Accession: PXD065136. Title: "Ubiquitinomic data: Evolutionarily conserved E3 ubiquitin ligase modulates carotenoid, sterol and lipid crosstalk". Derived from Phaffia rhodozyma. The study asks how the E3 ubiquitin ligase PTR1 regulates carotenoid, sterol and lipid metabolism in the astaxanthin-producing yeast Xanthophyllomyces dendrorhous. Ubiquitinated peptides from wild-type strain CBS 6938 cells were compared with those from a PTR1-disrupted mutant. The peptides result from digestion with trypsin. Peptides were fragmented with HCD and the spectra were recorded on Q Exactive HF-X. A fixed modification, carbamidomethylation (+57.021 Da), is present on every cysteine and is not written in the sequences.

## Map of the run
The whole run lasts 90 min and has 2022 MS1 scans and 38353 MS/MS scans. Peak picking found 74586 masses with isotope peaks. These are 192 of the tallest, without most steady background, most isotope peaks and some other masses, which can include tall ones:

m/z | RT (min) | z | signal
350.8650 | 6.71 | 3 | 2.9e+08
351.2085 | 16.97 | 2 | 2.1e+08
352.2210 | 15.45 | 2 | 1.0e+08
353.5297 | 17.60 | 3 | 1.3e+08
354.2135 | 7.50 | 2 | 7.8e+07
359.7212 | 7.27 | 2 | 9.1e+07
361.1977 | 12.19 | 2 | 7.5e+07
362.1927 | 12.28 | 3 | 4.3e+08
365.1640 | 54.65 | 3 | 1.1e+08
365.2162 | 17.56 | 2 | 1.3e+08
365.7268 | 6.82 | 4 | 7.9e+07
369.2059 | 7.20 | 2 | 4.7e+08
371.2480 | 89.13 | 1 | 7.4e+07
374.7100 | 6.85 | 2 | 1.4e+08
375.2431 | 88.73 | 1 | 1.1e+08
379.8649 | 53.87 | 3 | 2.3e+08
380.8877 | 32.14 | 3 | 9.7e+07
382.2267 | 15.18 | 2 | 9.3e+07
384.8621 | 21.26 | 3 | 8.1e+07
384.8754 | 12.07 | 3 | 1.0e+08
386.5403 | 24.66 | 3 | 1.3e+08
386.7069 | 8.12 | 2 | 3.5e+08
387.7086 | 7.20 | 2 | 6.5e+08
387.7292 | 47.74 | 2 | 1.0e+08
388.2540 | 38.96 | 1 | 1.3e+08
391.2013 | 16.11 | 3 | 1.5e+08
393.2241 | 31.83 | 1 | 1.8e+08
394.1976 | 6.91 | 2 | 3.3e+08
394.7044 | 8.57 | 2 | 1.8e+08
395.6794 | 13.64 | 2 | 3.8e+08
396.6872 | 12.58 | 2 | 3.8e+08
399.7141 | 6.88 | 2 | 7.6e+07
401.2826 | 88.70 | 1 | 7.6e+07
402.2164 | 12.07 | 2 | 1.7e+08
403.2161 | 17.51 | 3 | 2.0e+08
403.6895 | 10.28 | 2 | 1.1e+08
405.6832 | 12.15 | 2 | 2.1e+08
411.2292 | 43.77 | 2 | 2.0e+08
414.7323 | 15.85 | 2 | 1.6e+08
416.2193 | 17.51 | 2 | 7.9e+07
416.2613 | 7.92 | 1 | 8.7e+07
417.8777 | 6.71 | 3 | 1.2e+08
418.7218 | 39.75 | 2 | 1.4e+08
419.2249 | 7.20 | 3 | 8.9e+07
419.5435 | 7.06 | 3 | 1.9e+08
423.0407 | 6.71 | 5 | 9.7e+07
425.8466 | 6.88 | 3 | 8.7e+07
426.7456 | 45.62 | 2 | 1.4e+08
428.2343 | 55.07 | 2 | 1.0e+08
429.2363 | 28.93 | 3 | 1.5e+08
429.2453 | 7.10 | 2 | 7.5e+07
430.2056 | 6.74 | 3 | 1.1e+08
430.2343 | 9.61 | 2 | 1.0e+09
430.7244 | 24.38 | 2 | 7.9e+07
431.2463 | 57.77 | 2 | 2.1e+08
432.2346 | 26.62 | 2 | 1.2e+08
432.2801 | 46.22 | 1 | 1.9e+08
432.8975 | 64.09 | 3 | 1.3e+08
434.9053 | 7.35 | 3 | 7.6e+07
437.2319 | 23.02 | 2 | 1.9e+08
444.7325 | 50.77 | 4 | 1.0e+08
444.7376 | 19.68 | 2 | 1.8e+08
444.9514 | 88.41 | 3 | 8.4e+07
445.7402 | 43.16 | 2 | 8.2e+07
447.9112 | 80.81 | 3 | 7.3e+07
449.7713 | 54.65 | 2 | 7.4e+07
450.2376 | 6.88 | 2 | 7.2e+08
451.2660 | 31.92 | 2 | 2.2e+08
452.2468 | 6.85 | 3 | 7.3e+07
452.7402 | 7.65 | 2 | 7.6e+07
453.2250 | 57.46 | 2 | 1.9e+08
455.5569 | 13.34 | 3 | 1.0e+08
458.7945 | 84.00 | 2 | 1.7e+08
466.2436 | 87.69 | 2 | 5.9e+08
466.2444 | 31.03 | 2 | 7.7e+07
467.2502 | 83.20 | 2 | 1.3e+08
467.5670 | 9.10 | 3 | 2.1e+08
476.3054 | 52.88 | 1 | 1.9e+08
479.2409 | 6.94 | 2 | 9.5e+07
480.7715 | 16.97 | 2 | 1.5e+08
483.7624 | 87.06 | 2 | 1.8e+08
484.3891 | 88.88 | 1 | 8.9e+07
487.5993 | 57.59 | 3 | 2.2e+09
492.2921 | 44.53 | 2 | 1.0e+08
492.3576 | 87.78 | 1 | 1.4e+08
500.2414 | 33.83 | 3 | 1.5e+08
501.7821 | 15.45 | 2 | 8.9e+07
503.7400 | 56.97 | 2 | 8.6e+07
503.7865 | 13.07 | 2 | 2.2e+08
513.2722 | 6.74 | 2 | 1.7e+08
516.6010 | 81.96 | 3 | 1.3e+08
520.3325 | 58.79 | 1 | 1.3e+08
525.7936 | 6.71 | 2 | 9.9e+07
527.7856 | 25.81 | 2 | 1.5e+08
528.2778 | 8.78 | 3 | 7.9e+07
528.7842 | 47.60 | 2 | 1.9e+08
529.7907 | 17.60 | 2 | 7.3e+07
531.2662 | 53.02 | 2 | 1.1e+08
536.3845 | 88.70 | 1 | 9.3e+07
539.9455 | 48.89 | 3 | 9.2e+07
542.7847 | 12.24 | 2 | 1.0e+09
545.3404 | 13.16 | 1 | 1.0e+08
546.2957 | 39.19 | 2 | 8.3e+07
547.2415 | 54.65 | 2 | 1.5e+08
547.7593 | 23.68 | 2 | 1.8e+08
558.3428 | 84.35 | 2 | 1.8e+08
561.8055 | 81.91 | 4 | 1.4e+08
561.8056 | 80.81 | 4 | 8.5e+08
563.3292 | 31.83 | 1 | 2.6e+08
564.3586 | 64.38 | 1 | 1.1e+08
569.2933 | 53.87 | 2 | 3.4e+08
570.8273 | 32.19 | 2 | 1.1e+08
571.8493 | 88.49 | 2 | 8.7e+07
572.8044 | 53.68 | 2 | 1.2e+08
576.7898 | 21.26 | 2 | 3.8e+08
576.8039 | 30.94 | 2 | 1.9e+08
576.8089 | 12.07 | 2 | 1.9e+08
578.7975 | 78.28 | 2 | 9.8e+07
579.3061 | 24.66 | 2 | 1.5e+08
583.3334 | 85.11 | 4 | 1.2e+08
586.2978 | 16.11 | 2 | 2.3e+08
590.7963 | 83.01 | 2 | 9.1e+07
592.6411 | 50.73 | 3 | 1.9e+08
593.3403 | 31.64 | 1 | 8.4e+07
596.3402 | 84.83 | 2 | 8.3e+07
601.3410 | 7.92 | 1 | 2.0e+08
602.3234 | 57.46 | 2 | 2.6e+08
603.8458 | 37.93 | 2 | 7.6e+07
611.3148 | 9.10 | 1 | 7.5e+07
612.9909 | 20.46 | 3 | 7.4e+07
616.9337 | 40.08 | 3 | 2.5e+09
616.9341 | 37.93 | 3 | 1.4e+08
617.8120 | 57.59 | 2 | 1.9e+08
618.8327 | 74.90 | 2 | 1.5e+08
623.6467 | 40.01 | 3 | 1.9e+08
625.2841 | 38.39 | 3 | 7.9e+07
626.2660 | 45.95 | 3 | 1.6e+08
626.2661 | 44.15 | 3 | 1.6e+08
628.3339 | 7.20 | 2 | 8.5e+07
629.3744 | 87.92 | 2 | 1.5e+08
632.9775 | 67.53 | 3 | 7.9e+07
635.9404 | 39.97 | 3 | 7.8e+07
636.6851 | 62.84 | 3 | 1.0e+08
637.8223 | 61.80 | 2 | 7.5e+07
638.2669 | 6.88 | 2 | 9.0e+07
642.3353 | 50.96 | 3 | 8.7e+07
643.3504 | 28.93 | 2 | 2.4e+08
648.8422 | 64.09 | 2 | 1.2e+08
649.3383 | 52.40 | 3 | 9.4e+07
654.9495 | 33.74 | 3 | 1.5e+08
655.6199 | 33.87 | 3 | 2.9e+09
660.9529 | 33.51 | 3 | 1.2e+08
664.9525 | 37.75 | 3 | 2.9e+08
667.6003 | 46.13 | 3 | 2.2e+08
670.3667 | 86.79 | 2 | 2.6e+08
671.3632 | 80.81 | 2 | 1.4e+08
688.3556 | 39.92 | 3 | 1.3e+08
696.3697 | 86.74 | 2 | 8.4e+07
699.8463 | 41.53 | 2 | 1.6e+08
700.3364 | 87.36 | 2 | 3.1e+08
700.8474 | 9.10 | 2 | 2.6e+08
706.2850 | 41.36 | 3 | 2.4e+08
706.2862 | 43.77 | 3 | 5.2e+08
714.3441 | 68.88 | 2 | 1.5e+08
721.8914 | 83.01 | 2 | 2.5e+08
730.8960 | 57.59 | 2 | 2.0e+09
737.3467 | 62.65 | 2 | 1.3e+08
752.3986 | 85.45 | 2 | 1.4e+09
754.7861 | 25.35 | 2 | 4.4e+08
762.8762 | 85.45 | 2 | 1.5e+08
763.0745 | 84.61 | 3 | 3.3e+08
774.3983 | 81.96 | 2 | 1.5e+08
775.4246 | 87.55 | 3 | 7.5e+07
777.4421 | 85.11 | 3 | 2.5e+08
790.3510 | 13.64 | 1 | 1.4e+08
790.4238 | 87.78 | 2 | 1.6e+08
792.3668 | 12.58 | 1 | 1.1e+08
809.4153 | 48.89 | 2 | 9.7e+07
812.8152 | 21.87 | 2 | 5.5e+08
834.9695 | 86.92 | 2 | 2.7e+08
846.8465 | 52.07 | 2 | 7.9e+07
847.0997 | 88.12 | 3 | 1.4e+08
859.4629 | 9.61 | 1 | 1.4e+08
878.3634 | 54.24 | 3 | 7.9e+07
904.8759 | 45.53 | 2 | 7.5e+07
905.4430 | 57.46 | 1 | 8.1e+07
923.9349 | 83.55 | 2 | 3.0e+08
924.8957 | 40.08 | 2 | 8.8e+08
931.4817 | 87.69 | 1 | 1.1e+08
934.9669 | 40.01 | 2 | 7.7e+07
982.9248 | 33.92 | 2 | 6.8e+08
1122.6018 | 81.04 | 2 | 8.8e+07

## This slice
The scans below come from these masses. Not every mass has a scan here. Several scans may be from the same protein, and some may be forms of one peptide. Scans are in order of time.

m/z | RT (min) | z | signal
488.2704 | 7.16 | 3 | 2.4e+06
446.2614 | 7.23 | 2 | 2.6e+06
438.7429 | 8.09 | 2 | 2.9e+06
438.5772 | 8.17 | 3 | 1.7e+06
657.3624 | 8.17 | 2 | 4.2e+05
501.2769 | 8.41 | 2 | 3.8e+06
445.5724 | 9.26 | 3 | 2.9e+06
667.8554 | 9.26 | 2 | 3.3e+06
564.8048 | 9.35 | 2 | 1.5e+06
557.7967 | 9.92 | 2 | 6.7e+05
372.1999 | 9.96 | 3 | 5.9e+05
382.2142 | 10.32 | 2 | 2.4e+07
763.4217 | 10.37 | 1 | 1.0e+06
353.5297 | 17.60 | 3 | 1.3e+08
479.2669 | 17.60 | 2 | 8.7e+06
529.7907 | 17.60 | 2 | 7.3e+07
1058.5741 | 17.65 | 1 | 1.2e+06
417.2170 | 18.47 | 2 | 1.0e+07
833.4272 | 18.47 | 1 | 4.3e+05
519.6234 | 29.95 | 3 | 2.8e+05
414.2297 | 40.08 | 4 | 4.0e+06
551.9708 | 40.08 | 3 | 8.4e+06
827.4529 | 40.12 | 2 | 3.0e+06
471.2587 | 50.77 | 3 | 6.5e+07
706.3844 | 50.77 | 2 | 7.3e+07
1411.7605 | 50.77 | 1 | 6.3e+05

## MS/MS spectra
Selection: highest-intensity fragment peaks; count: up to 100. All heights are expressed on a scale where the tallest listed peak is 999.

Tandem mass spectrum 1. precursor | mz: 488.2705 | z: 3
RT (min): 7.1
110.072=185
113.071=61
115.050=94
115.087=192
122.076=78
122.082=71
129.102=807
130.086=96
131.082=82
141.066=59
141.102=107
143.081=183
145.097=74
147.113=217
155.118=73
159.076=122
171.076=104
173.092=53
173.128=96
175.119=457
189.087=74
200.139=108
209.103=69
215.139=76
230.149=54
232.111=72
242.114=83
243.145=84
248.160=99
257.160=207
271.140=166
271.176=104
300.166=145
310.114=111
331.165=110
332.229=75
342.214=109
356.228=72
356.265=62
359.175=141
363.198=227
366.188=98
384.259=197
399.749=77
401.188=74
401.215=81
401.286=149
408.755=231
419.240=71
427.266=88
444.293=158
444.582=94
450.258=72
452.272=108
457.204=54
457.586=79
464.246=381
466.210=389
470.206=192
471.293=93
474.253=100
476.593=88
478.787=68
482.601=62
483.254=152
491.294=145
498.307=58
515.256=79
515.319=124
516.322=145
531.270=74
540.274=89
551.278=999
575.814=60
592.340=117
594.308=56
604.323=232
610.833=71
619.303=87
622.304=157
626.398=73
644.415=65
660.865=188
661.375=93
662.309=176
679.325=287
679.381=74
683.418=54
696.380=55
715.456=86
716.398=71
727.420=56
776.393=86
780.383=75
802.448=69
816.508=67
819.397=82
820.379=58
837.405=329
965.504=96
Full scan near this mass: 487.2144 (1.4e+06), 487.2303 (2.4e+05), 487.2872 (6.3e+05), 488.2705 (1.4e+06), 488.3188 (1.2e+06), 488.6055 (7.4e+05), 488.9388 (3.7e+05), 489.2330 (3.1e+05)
Peptide matches:
- KAALK[+114.0429]GTQSTSTR, 98%
Assigned peaks: y_1 (175.12), y_3 (363.20), y_4 (464.25), y_5 (551.28), y_7 (780.38), y_8 (837.41), y_9++ (540.27), b_2 (200.14), b_3 (271.18), b_4 (384.26), b_5 (626.40), b_6 (683.42), b_6++ (342.21), y_6-NH3 (662.31), y_6-H2O++ (331.17), y_8-H2O (819.40), y_8-NH3 (820.38), y_9-H2O++ (531.27), a_4 (356.27), int K[+114.0429]GT (401.22), int ALK[+114.0429] (427.27)

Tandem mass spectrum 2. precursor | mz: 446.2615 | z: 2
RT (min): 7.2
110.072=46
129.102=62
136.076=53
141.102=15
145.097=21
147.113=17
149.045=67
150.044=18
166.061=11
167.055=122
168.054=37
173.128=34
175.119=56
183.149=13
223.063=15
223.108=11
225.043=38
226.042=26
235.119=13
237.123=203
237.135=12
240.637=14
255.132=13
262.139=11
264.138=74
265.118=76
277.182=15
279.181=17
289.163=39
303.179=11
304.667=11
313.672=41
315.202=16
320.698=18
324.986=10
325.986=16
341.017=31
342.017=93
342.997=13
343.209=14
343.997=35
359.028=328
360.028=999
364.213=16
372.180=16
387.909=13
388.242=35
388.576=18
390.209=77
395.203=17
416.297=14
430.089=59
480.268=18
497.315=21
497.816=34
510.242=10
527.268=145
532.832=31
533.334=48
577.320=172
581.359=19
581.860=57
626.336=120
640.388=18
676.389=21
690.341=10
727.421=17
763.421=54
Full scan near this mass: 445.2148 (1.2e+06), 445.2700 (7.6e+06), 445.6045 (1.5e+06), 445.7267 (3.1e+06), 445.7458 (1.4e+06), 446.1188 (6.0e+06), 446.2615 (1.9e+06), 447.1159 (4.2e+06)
Peptide matches:
- KSVPHAPR, 90%
Assigned peaks: y_1 (175.12), y_3 (343.21), y_4 (480.27), y_4++ (240.64), y_5 (577.32), y_5++ (289.16), y_6 (676.39), y_7 (763.42), b_3 (315.20), immonium H (110.07)

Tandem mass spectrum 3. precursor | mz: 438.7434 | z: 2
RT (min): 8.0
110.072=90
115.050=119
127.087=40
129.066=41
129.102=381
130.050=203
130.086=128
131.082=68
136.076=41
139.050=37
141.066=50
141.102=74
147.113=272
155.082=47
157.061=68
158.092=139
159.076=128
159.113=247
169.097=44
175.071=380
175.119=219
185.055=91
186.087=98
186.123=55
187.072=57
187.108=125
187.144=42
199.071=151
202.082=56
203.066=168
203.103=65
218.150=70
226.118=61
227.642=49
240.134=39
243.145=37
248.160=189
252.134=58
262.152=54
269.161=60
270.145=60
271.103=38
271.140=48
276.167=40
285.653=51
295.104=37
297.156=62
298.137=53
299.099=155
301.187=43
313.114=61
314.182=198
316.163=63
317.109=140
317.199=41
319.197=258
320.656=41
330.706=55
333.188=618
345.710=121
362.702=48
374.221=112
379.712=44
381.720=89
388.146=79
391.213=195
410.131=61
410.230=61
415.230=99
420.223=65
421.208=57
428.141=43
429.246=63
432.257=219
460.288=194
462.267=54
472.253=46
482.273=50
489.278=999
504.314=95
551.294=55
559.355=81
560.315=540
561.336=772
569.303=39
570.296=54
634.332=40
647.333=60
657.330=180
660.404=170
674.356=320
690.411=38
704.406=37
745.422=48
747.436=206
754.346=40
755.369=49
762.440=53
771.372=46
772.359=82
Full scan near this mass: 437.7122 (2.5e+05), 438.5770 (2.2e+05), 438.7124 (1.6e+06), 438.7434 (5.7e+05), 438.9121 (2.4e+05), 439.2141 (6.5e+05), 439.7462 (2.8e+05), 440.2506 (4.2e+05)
Peptide matches:
- [+42.0106]-SSVK[+114.0429]ATK, 99%
Assigned peaks: y_1 (147.11), y_2 (248.16), y_3 (319.20), y_4 (561.34), y_5 (660.40), y_5++ (330.71), y_6 (747.44), y_6++ (374.22), b_1 (130.05), y_1-H2O (129.10), y_1-NH3 (130.09), y_3-H2O (301.19), b_2-H2O (199.07), b_3-H2O (298.14), int K[+114.0429]AT (415.23), int SVK[+114.0429] (429.25)

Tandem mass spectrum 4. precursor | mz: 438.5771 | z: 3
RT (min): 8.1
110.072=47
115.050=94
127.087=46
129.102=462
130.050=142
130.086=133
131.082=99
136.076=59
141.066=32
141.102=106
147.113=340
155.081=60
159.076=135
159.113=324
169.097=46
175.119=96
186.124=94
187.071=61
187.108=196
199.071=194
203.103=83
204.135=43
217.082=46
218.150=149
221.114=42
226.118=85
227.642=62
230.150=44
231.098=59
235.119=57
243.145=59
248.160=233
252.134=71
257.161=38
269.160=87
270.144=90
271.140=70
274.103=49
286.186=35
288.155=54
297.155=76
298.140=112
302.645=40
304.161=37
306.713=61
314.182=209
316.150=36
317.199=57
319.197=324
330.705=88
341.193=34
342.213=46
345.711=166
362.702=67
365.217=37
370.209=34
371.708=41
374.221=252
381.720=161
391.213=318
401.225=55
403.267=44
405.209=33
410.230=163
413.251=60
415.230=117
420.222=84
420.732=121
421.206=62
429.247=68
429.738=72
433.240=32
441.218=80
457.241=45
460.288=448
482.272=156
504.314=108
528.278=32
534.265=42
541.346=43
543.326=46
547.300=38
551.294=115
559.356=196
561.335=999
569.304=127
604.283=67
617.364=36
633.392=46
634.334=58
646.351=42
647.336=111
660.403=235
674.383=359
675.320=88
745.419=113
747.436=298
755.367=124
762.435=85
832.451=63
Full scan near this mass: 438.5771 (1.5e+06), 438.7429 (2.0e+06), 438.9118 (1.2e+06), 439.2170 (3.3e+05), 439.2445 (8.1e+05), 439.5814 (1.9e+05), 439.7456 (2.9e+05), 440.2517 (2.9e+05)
Peptide matches:
- GKGPAASADVK[+114.0429]AK, 98%
Assigned peaks: y_1 (147.11), y_2 (218.15), y_3 (460.29), y_4 (559.36), y_5 (674.38), y_6 (745.42), y_7 (832.45), b_2 (186.12), b_3 (243.15), b_6 (482.27), b_7 (569.30), b_9 (755.37), y_1-H2O (129.10), y_1-NH3 (130.09), y_4-H2O (541.35), b_2-NH3 (169.10), b_3-NH3 (226.12), b_7-H2O (551.29), int SAD (274.10), int GPAA (297.16), int VK[+114.0429]A (413.25), int DVK[+114.0429] (457.24), int ADVK[+114.0429] (528.28)

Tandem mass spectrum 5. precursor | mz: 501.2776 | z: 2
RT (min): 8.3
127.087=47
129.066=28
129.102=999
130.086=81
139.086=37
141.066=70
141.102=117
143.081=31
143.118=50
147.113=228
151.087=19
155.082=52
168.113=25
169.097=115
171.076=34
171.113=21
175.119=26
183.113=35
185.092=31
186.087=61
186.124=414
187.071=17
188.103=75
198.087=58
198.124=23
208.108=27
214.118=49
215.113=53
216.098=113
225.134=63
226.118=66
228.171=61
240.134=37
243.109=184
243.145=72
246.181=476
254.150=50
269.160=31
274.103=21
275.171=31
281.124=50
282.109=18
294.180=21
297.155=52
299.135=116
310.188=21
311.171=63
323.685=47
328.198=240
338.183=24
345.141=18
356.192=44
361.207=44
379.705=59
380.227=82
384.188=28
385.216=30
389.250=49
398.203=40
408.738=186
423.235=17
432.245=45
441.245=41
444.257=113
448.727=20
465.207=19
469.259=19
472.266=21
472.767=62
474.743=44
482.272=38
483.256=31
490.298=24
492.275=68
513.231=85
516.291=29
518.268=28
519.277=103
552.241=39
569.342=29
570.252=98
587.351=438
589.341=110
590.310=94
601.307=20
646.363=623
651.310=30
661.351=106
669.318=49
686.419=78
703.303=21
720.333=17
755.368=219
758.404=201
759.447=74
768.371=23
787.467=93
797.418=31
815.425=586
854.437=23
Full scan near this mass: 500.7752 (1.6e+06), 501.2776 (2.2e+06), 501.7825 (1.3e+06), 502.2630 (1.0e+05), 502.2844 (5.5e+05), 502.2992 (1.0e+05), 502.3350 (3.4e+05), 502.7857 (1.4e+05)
Peptide matches:
- GKGPAASADVK selected as M+1, 99%
Assigned peaks: y_1 (147.11), y_2 (246.18), y_3 (361.21), y_4 (432.25), y_5 (519.28), y_6 (590.31), y_7 (661.35), y_8 (758.40), y_8++ (379.71), y_9 (815.43), y_10++ (472.27), b_2 (186.12), b_3 (243.15), b_6 (482.27), b_9 (755.37), b_10 (854.44), y_1-H2O (129.10), y_1-NH3 (130.09), y_2-H2O (228.17), y_9-H2O (797.42), b_2-H2O (168.11), b_2-NH3 (169.10), b_3-H2O (225.13), b_3-NH3 (226.12), int PAA (240.13), int SAD (274.10), int GPAA (297.16), int ASAD (345.14), int PAASA (398.20), int PAASAD (513.23), y_10++ M+1 (472.77)

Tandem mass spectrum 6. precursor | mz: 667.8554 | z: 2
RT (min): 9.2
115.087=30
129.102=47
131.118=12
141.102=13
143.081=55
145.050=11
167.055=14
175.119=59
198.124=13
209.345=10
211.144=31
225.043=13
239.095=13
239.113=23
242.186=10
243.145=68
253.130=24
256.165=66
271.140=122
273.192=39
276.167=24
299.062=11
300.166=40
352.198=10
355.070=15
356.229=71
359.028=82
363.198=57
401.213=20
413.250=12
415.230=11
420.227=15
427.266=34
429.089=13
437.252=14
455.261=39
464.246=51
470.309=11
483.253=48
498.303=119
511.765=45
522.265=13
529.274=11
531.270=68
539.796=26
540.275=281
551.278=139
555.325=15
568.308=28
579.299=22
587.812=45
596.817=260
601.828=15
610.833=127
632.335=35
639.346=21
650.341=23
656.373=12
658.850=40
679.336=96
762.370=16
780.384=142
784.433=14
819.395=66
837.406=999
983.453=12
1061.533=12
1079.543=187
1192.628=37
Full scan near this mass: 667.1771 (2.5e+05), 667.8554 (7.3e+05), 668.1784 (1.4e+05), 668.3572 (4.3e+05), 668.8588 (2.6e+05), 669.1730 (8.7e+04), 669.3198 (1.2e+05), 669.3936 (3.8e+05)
Relative to scan 1, the neutral mass is about 128.09 Da lighter. Recurring here: that scan's y_1, y_3, y_4, y_5, y_7, y_8 and y_9++. Shifted by that mass: scan 1's b_3 to 143.08 (b_2 here), b_4 to 256.17 (b_3 here), b_5 to 498.30 (b_4 here), b_6 to 555.33 (b_5 here).
Peptide matches:
- AALK[+114.0429]GTQSTSTR, 99%
Assigned peaks: y_1 (175.12), y_2 (276.17), y_3 (363.20), y_4 (464.25), y_5 (551.28), y_6 (679.34), y_7 (780.38), y_8 (837.41), y_9 (1079.54), y_9++ (540.28), y_10 (1192.63), y_10++ (596.82), y_11++ (632.34), b_2 (143.08), b_3 (256.17), b_4 (498.30), b_5 (555.33), b_6 (656.37), b_7 (784.43), y_7-H2O (762.37), y_8-H2O (819.40), y_9-H2O (1061.53), y_9-H2O++ (531.27), y_10-H2O++ (587.81), b_6-NH3 (639.35), a_2 (115.09), a_4 (470.31), p-H2O++ (658.85), int K[+114.0429]G (300.17), int LK[+114.0429] (356.23), int K[+114.0429]GT (401.21), int LK[+114.0429]G (413.25), int ALK[+114.0429] (427.27), int K[+114.0429]GTQ (529.27)

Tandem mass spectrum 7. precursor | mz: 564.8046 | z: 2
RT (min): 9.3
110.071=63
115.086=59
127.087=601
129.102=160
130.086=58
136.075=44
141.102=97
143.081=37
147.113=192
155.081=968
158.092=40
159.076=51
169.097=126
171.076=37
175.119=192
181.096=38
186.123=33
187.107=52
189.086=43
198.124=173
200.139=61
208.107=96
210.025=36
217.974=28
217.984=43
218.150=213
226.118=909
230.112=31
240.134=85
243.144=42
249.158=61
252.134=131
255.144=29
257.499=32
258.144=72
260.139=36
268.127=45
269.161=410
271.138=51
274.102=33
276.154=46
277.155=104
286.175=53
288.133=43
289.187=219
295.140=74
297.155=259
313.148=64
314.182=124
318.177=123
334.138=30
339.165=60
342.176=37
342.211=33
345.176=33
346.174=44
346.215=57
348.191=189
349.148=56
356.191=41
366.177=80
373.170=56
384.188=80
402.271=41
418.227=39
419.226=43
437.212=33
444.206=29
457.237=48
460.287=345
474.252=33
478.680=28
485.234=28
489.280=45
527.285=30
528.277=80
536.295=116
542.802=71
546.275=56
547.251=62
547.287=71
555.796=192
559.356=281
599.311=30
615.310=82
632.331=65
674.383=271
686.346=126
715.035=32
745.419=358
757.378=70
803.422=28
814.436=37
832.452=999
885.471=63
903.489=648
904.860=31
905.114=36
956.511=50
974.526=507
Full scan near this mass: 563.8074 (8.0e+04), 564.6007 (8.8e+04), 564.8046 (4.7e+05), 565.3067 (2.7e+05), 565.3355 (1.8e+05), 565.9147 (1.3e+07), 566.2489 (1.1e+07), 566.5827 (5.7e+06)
Against scan 4, the neutral mass is about 185.11 Da lighter. Recurring here: scan 4's y_1, y_2, y_3, y_4, y_5, y_6 and y_7. Shifted by that mass: scan 4's b_6 to 297.16 (b_4 here), b_7 to 384.19 (b_5 here).
Peptide matches:
- GPAASADVK[+114.0429]AK, 99%
Assigned peaks: y_1 (147.11), y_2 (218.15), y_3 (460.29), y_4 (559.36), y_5 (674.38), y_6 (745.42), y_7 (832.45), y_8 (903.49), y_9 (974.53), y_10++ (536.30), b_2 (155.08), b_3 (226.12), b_4 (297.16), b_5 (384.19), y_1-H2O (129.10), y_1-NH3 (130.09), y_2-H2O (200.14), y_7-H2O (814.44), y_8-H2O (885.47), y_9-H2O (956.51), y_10-H2O++ (527.29), b_3-H2O (208.11), b_5-H2O (366.18), b_6-H2O (437.21), a_2 (127.09), a_3 (198.12), a_4 (269.16), a_5 (356.19), p-H2O++ (555.80), int AA-CO (115.09), int PA-CO (141.10), int AA (143.08), int AS (159.08), int PA (169.10), int AAS (230.11), int PAA (240.13), int SAD (274.10), int K[+114.0429]A (314.18), int VK[+114.0429] (342.21), int SADV (373.17), int DVK[+114.0429] (457.24), int ADVK[+114.0429] (528.28)

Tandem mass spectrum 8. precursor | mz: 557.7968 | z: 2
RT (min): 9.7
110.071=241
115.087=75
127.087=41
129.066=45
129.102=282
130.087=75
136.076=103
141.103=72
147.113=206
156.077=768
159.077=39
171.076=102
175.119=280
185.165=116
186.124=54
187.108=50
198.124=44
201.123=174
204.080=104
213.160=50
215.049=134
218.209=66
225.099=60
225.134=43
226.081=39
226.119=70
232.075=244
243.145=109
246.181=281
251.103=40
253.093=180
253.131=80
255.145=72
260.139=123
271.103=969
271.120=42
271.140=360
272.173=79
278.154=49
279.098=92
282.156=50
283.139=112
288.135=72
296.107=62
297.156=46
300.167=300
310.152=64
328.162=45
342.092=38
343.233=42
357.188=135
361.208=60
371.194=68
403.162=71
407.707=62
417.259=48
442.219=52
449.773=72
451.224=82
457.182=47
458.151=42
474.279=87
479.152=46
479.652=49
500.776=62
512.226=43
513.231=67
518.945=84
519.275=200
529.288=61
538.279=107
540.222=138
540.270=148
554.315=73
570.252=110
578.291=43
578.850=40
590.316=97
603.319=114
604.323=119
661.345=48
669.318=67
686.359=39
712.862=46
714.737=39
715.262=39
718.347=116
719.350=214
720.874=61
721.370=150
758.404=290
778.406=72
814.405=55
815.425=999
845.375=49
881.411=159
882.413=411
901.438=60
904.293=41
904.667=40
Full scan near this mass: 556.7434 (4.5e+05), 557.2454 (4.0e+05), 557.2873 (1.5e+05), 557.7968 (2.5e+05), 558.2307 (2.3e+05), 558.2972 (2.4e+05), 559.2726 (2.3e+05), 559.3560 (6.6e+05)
Peptide matches:
- GK[+114.0429]GPAASADVK, 99%
Assigned peaks: y_1 (147.11), y_2 (246.18), y_3 (361.21), y_5 (519.28), y_5++ (260.14), y_6 (590.32), y_7 (661.35), y_8 (758.40), y_9 (815.43), y_10++ (529.29), b_2 (300.17), b_3 (357.19), y_1-H2O (129.10), y_1-NH3 (130.09), y_8-NH3++ (371.19), b_2-H2O (282.16), b_2-NH3 (283.14), a_2 (272.17), int GPA (226.12), int GPAA (297.16), int PAASAD (513.23)

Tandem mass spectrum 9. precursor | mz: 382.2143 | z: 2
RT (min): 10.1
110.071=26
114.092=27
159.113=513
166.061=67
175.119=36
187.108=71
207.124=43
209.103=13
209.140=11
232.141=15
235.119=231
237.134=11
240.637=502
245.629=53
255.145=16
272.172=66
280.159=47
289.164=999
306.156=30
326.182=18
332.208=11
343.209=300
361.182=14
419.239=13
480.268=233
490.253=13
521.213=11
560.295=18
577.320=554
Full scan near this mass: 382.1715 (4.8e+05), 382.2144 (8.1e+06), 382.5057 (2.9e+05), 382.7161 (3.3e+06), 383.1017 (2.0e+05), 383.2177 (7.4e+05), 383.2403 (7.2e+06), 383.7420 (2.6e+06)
Against scan 2, this peptide measures about 128.09 Da lighter. The peaks in common include that scan's y_1, y_3, y_4, y_4++, y_5 and y_5++. Moved by the same mass: that scan's b_3 to 187.11 (b_2 here).
Peptide matches:
- SVPHAPR, 99%
Assigned peaks: y_1 (175.12), y_2 (272.17), y_3 (343.21), y_4 (480.27), y_4++ (240.64), y_5 (577.32), y_5++ (289.16), b_2 (187.11), y_2-NH3 (255.15), y_3-NH3 (326.18), y_5-NH3 (560.30), a_2 (159.11), int PH-CO (207.12), int HA (209.10), int PH (235.12), int PHA (306.16), immonium H (110.07)

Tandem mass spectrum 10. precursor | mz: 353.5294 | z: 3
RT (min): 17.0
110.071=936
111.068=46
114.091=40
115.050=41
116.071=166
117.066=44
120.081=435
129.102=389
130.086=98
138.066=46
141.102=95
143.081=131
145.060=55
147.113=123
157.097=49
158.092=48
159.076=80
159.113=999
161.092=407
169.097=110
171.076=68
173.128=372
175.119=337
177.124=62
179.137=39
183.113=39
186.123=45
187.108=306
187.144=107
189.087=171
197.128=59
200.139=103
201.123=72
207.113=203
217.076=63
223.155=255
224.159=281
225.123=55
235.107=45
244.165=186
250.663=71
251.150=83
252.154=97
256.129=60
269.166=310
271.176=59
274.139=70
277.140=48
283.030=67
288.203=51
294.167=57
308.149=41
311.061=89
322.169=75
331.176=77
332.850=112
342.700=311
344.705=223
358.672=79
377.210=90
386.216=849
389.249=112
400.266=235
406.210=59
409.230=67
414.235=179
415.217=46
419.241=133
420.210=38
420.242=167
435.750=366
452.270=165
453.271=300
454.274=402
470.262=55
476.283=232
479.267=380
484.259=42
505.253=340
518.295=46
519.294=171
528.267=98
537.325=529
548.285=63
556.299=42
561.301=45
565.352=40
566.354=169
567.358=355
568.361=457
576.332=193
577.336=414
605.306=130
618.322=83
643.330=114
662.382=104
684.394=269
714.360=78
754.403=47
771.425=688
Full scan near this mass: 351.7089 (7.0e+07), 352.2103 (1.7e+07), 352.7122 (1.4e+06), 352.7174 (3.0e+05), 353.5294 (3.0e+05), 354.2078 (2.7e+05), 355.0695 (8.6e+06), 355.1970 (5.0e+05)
Peptide matches:
- TSVSFHRPK, 99%
Assigned peaks: y_1 (147.11), y_2 (244.17), y_3 (400.27), y_4 (537.33), y_4++ (269.17), y_5 (684.39), y_5++ (342.70), y_6 (771.43), y_6++ (386.22), y_7++ (435.75), y_8++ (479.27), b_2 (189.09), y_1-H2O (129.10), y_1-NH3 (130.09), y_6-NH3 (754.40), y_6-H2O++ (377.21), y_8-H2O++ (470.26), b_2-H2O (171.08), a_2 (161.09), int SVS-H2O (256.13), int SVS (274.14), int SFHR (528.27), immonium H (110.07), immonium F (120.08)

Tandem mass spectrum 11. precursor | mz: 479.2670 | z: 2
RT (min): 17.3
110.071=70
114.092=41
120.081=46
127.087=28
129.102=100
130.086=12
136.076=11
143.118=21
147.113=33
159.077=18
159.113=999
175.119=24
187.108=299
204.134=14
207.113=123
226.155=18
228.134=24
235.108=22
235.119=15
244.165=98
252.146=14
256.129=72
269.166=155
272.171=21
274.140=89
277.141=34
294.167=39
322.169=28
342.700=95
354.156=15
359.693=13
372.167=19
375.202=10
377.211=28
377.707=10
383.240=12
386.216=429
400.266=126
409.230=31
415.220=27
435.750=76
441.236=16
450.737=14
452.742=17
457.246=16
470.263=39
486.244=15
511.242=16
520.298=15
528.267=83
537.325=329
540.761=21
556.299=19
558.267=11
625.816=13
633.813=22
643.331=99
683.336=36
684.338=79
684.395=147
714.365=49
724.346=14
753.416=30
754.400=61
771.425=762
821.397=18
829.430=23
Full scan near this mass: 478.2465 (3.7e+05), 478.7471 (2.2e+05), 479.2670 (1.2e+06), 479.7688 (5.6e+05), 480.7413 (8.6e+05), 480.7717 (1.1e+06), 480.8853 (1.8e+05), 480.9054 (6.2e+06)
Against scan 10, this peptide measures about 101.05 Da lighter. The two peak together, so the shorter may have broken off the longer in the ion source. The peaks in common include scan 10's y_3, y_4, y_4++, y_5, y_5++, y_6, y_6++ and y_7++.
Peptide matches:
- SVSFHRPK, 99%
Assigned peaks: y_1 (147.11), y_2 (244.17), y_3 (400.27), y_4 (537.33), y_4++ (269.17), y_5 (684.40), y_5++ (342.70), y_6 (771.43), y_6++ (386.22), y_7++ (435.75), b_2 (187.11), b_3 (274.14), b_5 (558.27), b_6 (714.37), y_1-H2O (129.10), y_1-NH3 (130.09), y_2-H2O (226.16), y_3-NH3 (383.24), y_4-NH3 (520.30), y_6-H2O (753.42), y_6-NH3 (754.40), y_6-H2O++ (377.21), y_6-NH3++ (377.71), b_3-H2O (256.13), a_2 (159.11), p-H2O++ (470.26), int SF-CO (207.11), int SF (235.11), int HR (294.17), int SFH-H2O (354.16), int SFH (372.17), int FHR (441.24), int SFHR (528.27), immonium H (110.07), immonium F (120.08)

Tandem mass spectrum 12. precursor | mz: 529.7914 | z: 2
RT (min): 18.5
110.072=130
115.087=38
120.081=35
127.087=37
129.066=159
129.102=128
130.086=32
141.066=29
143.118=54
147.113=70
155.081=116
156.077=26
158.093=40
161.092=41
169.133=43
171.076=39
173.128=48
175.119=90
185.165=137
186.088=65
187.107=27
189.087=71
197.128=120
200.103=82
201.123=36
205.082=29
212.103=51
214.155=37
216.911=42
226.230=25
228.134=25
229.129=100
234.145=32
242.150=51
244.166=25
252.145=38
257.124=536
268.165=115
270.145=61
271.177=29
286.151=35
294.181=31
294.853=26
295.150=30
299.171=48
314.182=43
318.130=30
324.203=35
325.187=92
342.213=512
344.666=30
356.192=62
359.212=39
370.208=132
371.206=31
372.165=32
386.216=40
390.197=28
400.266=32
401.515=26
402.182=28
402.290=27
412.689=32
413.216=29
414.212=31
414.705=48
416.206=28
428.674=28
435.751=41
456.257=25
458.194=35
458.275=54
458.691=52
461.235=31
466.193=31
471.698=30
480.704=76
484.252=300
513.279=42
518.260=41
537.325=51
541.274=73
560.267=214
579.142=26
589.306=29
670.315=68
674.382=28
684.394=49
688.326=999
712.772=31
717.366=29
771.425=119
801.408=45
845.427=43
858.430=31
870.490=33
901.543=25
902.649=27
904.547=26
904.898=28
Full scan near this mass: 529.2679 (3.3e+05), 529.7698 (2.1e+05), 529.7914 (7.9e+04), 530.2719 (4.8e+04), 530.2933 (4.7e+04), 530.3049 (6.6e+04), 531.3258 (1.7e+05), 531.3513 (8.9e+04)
Same neutral mass as scan 10, in a different charge state. Shared peaks include scan 10's y_1, y_2, y_3, y_4, y_5, y_6, y_6++ and y_7++.
Peptide matches:
- TSVSFHRPK, 90%
Assigned peaks: y_1 (147.11), y_2 (244.17), y_3 (400.27), y_4 (537.33), y_5 (684.39), y_6 (771.43), y_6++ (386.22), y_7 (870.49), y_7++ (435.75), b_2 (189.09), y_1-H2O (129.10), y_1-NH3 (130.09), b_2-H2O (171.08), b_3-H2O (270.15), a_2 (161.09), immonium H (110.07), immonium F (120.08)

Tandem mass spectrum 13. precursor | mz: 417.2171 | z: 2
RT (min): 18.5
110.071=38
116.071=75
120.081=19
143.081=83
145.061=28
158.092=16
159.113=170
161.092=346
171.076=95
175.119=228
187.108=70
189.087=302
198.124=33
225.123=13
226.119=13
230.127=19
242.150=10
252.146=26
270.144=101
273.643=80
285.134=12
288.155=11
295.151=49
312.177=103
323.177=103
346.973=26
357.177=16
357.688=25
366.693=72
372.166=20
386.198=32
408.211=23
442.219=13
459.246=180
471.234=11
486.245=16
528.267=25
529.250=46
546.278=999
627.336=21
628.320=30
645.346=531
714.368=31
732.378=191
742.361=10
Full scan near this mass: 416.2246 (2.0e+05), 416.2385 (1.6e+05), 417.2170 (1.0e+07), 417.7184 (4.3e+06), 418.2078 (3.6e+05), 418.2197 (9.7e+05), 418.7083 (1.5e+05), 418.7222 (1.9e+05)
Against scan 10, the neutral mass is about 225.15 Da lighter. The peaks in common include that scan's b_2. Moved by the same mass, divided by the ion's charge: that scan's y_3 to 175.12 (y_1 here), y_4 to 312.18 (y_2 here), y_5 to 459.25 (y_3 here), y_6 to 546.28 (y_4 here), y_6++ to 273.64 (y_4++ here).
Peptide matches:
- TSVSFHR, 99%
Assigned peaks: y_1 (175.12), y_2 (312.18), y_3 (459.25), y_4 (546.28), y_4++ (273.64), y_5 (645.35), y_5++ (323.18), y_6 (732.38), y_6++ (366.69), b_2 (189.09), b_3 (288.16), y_1-NH3 (158.09), y_2-NH3 (295.15), y_3-NH3 (442.22), y_4-H2O (528.27), y_4-NH3 (529.25), y_5-H2O (627.34), y_5-NH3 (628.32), y_6-H2O (714.37), y_6-H2O++ (357.69), b_2-H2O (171.08), b_3-H2O (270.14), b_4-H2O (357.18), a_2 (161.09), p-H2O++ (408.21), int SV-CO (159.11), int SV (187.11), int FH (285.13), int SFH (372.17), int VSFH (471.23), immonium H (110.07), immonium F (120.08)

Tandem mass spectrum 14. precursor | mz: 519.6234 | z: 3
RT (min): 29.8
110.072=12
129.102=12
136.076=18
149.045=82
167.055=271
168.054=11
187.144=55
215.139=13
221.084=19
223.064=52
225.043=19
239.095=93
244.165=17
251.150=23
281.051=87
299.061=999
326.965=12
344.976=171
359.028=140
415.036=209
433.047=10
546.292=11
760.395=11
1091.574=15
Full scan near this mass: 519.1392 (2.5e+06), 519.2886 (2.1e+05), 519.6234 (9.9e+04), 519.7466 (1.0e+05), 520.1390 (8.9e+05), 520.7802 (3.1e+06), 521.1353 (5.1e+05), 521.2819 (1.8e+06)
Peptide matches:
- TIIHPLATESAM[+15.9949]KK selected as M+1, 60%
Assigned peaks: y_10 (1091.57), y_10++ (546.29), b_2 (215.14), y_1-H2O (129.10), a_2 (187.14), immonium H (110.07)

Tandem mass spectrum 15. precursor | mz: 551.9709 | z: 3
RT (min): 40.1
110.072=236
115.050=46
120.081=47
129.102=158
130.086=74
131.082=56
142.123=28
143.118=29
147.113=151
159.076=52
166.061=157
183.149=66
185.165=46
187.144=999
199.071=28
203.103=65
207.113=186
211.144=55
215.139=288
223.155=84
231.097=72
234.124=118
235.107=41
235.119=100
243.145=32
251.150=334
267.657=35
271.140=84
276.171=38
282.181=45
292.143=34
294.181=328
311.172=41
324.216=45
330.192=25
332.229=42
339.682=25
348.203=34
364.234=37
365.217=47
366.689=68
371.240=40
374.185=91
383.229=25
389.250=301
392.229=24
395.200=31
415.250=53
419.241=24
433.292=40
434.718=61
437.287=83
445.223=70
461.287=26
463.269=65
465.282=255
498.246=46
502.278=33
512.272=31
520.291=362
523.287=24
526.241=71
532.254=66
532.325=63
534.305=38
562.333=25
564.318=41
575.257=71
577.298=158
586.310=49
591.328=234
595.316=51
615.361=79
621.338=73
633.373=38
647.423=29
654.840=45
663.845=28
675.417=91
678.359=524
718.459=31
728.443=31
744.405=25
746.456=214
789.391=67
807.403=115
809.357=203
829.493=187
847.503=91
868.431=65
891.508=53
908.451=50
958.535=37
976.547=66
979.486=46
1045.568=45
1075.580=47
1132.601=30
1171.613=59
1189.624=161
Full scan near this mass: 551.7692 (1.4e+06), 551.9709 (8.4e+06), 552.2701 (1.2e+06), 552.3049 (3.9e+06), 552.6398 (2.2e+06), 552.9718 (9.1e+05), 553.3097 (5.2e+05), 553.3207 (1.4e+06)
Peptide matches:
- TIIHPLATESAMK[+114.0429]K, 99%
Assigned peaks: y_1 (147.11), y_2 (389.25), y_3 (520.29), y_4 (591.33), y_5 (678.36), y_5++ (339.68), y_6 (807.40), y_7 (908.45), y_8 (979.49), y_10 (1189.62), y_10++ (595.32), y_11++ (663.85), b_2 (215.14), b_4 (465.28), b_5 (562.33), b_6 (675.42), b_7 (746.46), b_8 (847.50), b_9 (976.55), y_1-H2O (129.10), y_1-NH3 (130.09), y_2-H2O (371.24), y_3-H2O (502.28), y_6-H2O (789.39), y_6-H2O++ (395.20), y_10-H2O (1171.61), y_10-H2O++ (586.31), y_11-H2O++ (654.84), b_7-H2O (728.44), b_8-H2O (829.49), b_8-H2O++ (415.25), b_9-H2O (958.54), b_10-H2O (1045.57), b_10-H2O++ (523.29), a_2 (187.14), a_4 (437.29), a_6 (647.42), a_7 (718.46), int SA-CO (131.08), int SA (159.08), int PL-CO (183.15), int TE-CO (203.10), int PL (211.14), int IH-CO (223.16), int TE (231.10), int HP (235.12), int IH (251.15), int PLA (282.18), int IHP (348.20), int IIH (364.23), int MK[+114.0429] (374.19), int PLAT (383.23), int HPLA (419.24), int AMK[+114.0429] (445.22), int IIHP (461.29), int PLATE (512.27), int SAMK[+114.0429] (532.25), immonium H (110.07)
Apparently also in the isolation window: SFGPHPADFK, charge 2, m/z 551.77; its peaks: b_2 (235.11), y_2 (294.18), b_5 (526.24), y_5 (577.30), b_8 (809.36), y_8 (868.43)

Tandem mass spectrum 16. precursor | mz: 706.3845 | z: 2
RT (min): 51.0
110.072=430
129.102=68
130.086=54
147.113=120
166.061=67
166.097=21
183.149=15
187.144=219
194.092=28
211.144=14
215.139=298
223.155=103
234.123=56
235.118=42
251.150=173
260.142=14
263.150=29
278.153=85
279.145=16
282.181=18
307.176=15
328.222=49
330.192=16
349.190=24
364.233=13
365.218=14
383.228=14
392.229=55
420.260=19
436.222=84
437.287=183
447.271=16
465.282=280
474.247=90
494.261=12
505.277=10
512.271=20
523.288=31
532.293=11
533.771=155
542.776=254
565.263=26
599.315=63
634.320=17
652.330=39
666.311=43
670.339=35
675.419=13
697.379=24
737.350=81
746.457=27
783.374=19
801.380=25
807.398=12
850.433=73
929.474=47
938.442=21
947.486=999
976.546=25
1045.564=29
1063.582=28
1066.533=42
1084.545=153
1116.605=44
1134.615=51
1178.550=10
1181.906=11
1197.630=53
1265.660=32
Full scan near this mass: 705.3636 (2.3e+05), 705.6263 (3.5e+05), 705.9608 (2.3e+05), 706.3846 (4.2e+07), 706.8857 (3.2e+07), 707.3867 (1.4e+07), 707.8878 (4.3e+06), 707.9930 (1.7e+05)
Compared with scan 15, this peptide measures about 242.14 Da lighter. Shared peaks include that scan's b_2, b_4, b_6, b_7, b_9 and y_1. Shifted by that mass: scan 15's y_3 to 278.15 (y_2 here), y_4 to 349.19 (y_3 here), y_5 to 436.22 (y_4 here), y_6 to 565.26 (y_5 here), y_7 to 666.31 (y_6 here).
Peptide matches:
- TIIHPLATESAMK, 99%
Assigned peaks: y_1 (147.11), y_2 (278.15), y_3 (349.19), y_4 (436.22), y_5 (565.26), y_6 (666.31), y_7 (737.35), y_8 (850.43), y_9 (947.49), y_9++ (474.25), y_10 (1084.55), y_10++ (542.78), y_11 (1197.63), y_11++ (599.32), b_2 (215.14), b_3 (328.22), b_4 (465.28), b_6 (675.42), b_7 (746.46), b_9 (976.55), b_10 (1063.58), b_10++ (532.29), b_11 (1134.62), b_12 (1265.66), y_1-H2O (129.10), y_1-NH3 (130.09), y_2-H2O (260.14), y_9-H2O (929.47), y_10-H2O (1066.53), y_10-H2O++ (533.77), b_4-H2O (447.27), b_10-H2O (1045.56), b_10-H2O++ (523.29), b_11-H2O (1116.61), a_2 (187.14), a_4 (437.29), p-H2O++ (697.38), int PL-CO (183.15), int PL (211.14), int IH-CO (223.16), int HP (235.12), int IH (251.15), int PLA (282.18), int IIH (364.23), int PLAT (383.23), int PLATE (512.27), immonium H (110.07)

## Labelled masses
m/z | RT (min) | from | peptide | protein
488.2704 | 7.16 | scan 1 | KAALK[+114.0429]GTQSTSTR | 60s ribosomal protein l25 (A0A0F7SFU4)
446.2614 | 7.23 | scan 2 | KSVPHAPR | 60s ribosomal protein l25 (A0A0F7SFU4)
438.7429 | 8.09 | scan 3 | [+42.0106]-SSVK[+114.0429]ATK | 60s ribosomal protein l25 (A0A0F7SFU4)
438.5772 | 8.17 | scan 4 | GKGPAASADVK[+114.0429]AK | 60s ribosomal protein l25 (A0A0F7SFU4)
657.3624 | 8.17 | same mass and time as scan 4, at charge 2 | GKGPAASADVK[+114.0429]AK | 60s ribosomal protein l25 (A0A0F7SFU4)
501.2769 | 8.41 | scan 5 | GKGPAASADVK selected as M+1 | 60s ribosomal protein l25 (A0A0F7SFU4)
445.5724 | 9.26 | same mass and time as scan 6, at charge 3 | AALK[+114.0429]GTQSTSTR | 60s ribosomal protein l25 (A0A0F7SFU4)
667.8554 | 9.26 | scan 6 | AALK[+114.0429]GTQSTSTR | 60s ribosomal protein l25 (A0A0F7SFU4)
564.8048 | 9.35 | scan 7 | GPAASADVK[+114.0429]AK | 60s ribosomal protein l25 (A0A0F7SFU4)
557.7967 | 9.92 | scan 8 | GK[+114.0429]GPAASADVK | 60s ribosomal protein l25 (A0A0F7SFU4)
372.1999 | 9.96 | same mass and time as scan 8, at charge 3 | GK[+114.0429]GPAASADVK | 60s ribosomal protein l25 (A0A0F7SFU4)
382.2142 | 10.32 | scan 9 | SVPHAPR | 60s ribosomal protein l25 (A0A0F7SFU4)
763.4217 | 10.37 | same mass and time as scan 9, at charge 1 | SVPHAPR | 60s ribosomal protein l25 (A0A0F7SFU4)
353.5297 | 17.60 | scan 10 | TSVSFHRPK | 60s ribosomal protein l25 (A0A0F7SFU4)
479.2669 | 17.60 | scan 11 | SVSFHRPK | 60s ribosomal protein l25 (A0A0F7SFU4)
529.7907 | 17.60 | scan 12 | TSVSFHRPK | 60s ribosomal protein l25 (A0A0F7SFU4)
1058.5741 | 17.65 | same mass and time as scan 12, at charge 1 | TSVSFHRPK | 60s ribosomal protein l25 (A0A0F7SFU4)
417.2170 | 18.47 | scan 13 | TSVSFHR | 60s ribosomal protein l25 (A0A0F7SFU4)
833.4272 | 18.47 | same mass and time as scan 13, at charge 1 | TSVSFHR | 60s ribosomal protein l25 (A0A0F7SFU4)
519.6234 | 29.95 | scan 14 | TIIHPLATESAM[+15.9949]KK selected as M+1 (uncertain) | 60s ribosomal protein l25 (A0A0F7SFU4), if the peptide is right
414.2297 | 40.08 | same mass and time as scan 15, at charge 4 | TIIHPLATESAMK[+114.0429]K | 60s ribosomal protein l25 (A0A0F7SFU4)
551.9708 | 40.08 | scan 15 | TIIHPLATESAMK[+114.0429]K | 60s ribosomal protein l25 (A0A0F7SFU4)
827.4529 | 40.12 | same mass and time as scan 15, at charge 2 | TIIHPLATESAMK[+114.0429]K | 60s ribosomal protein l25 (A0A0F7SFU4)
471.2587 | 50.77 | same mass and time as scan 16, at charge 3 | TIIHPLATESAMK | 60s ribosomal protein l25 (A0A0F7SFU4)
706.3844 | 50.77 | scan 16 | TIIHPLATESAMK | 60s ribosomal protein l25 (A0A0F7SFU4)
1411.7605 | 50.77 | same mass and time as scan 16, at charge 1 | TIIHPLATESAMK | 60s ribosomal protein l25 (A0A0F7SFU4)

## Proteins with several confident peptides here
- Scans 1, 2, 3, 4, 5, 6, 7, 8, 9, 10, 11, 12, 13, 15 and 16: 13 peptides of 60s ribosomal protein l25 (A0A0F7SFU4, Phaffia rhodozyma). These scans cover residues 2-21, 25-37, 41-49, 62-69 and 75-88 of its 155 residues. Scan 14 may belong here too.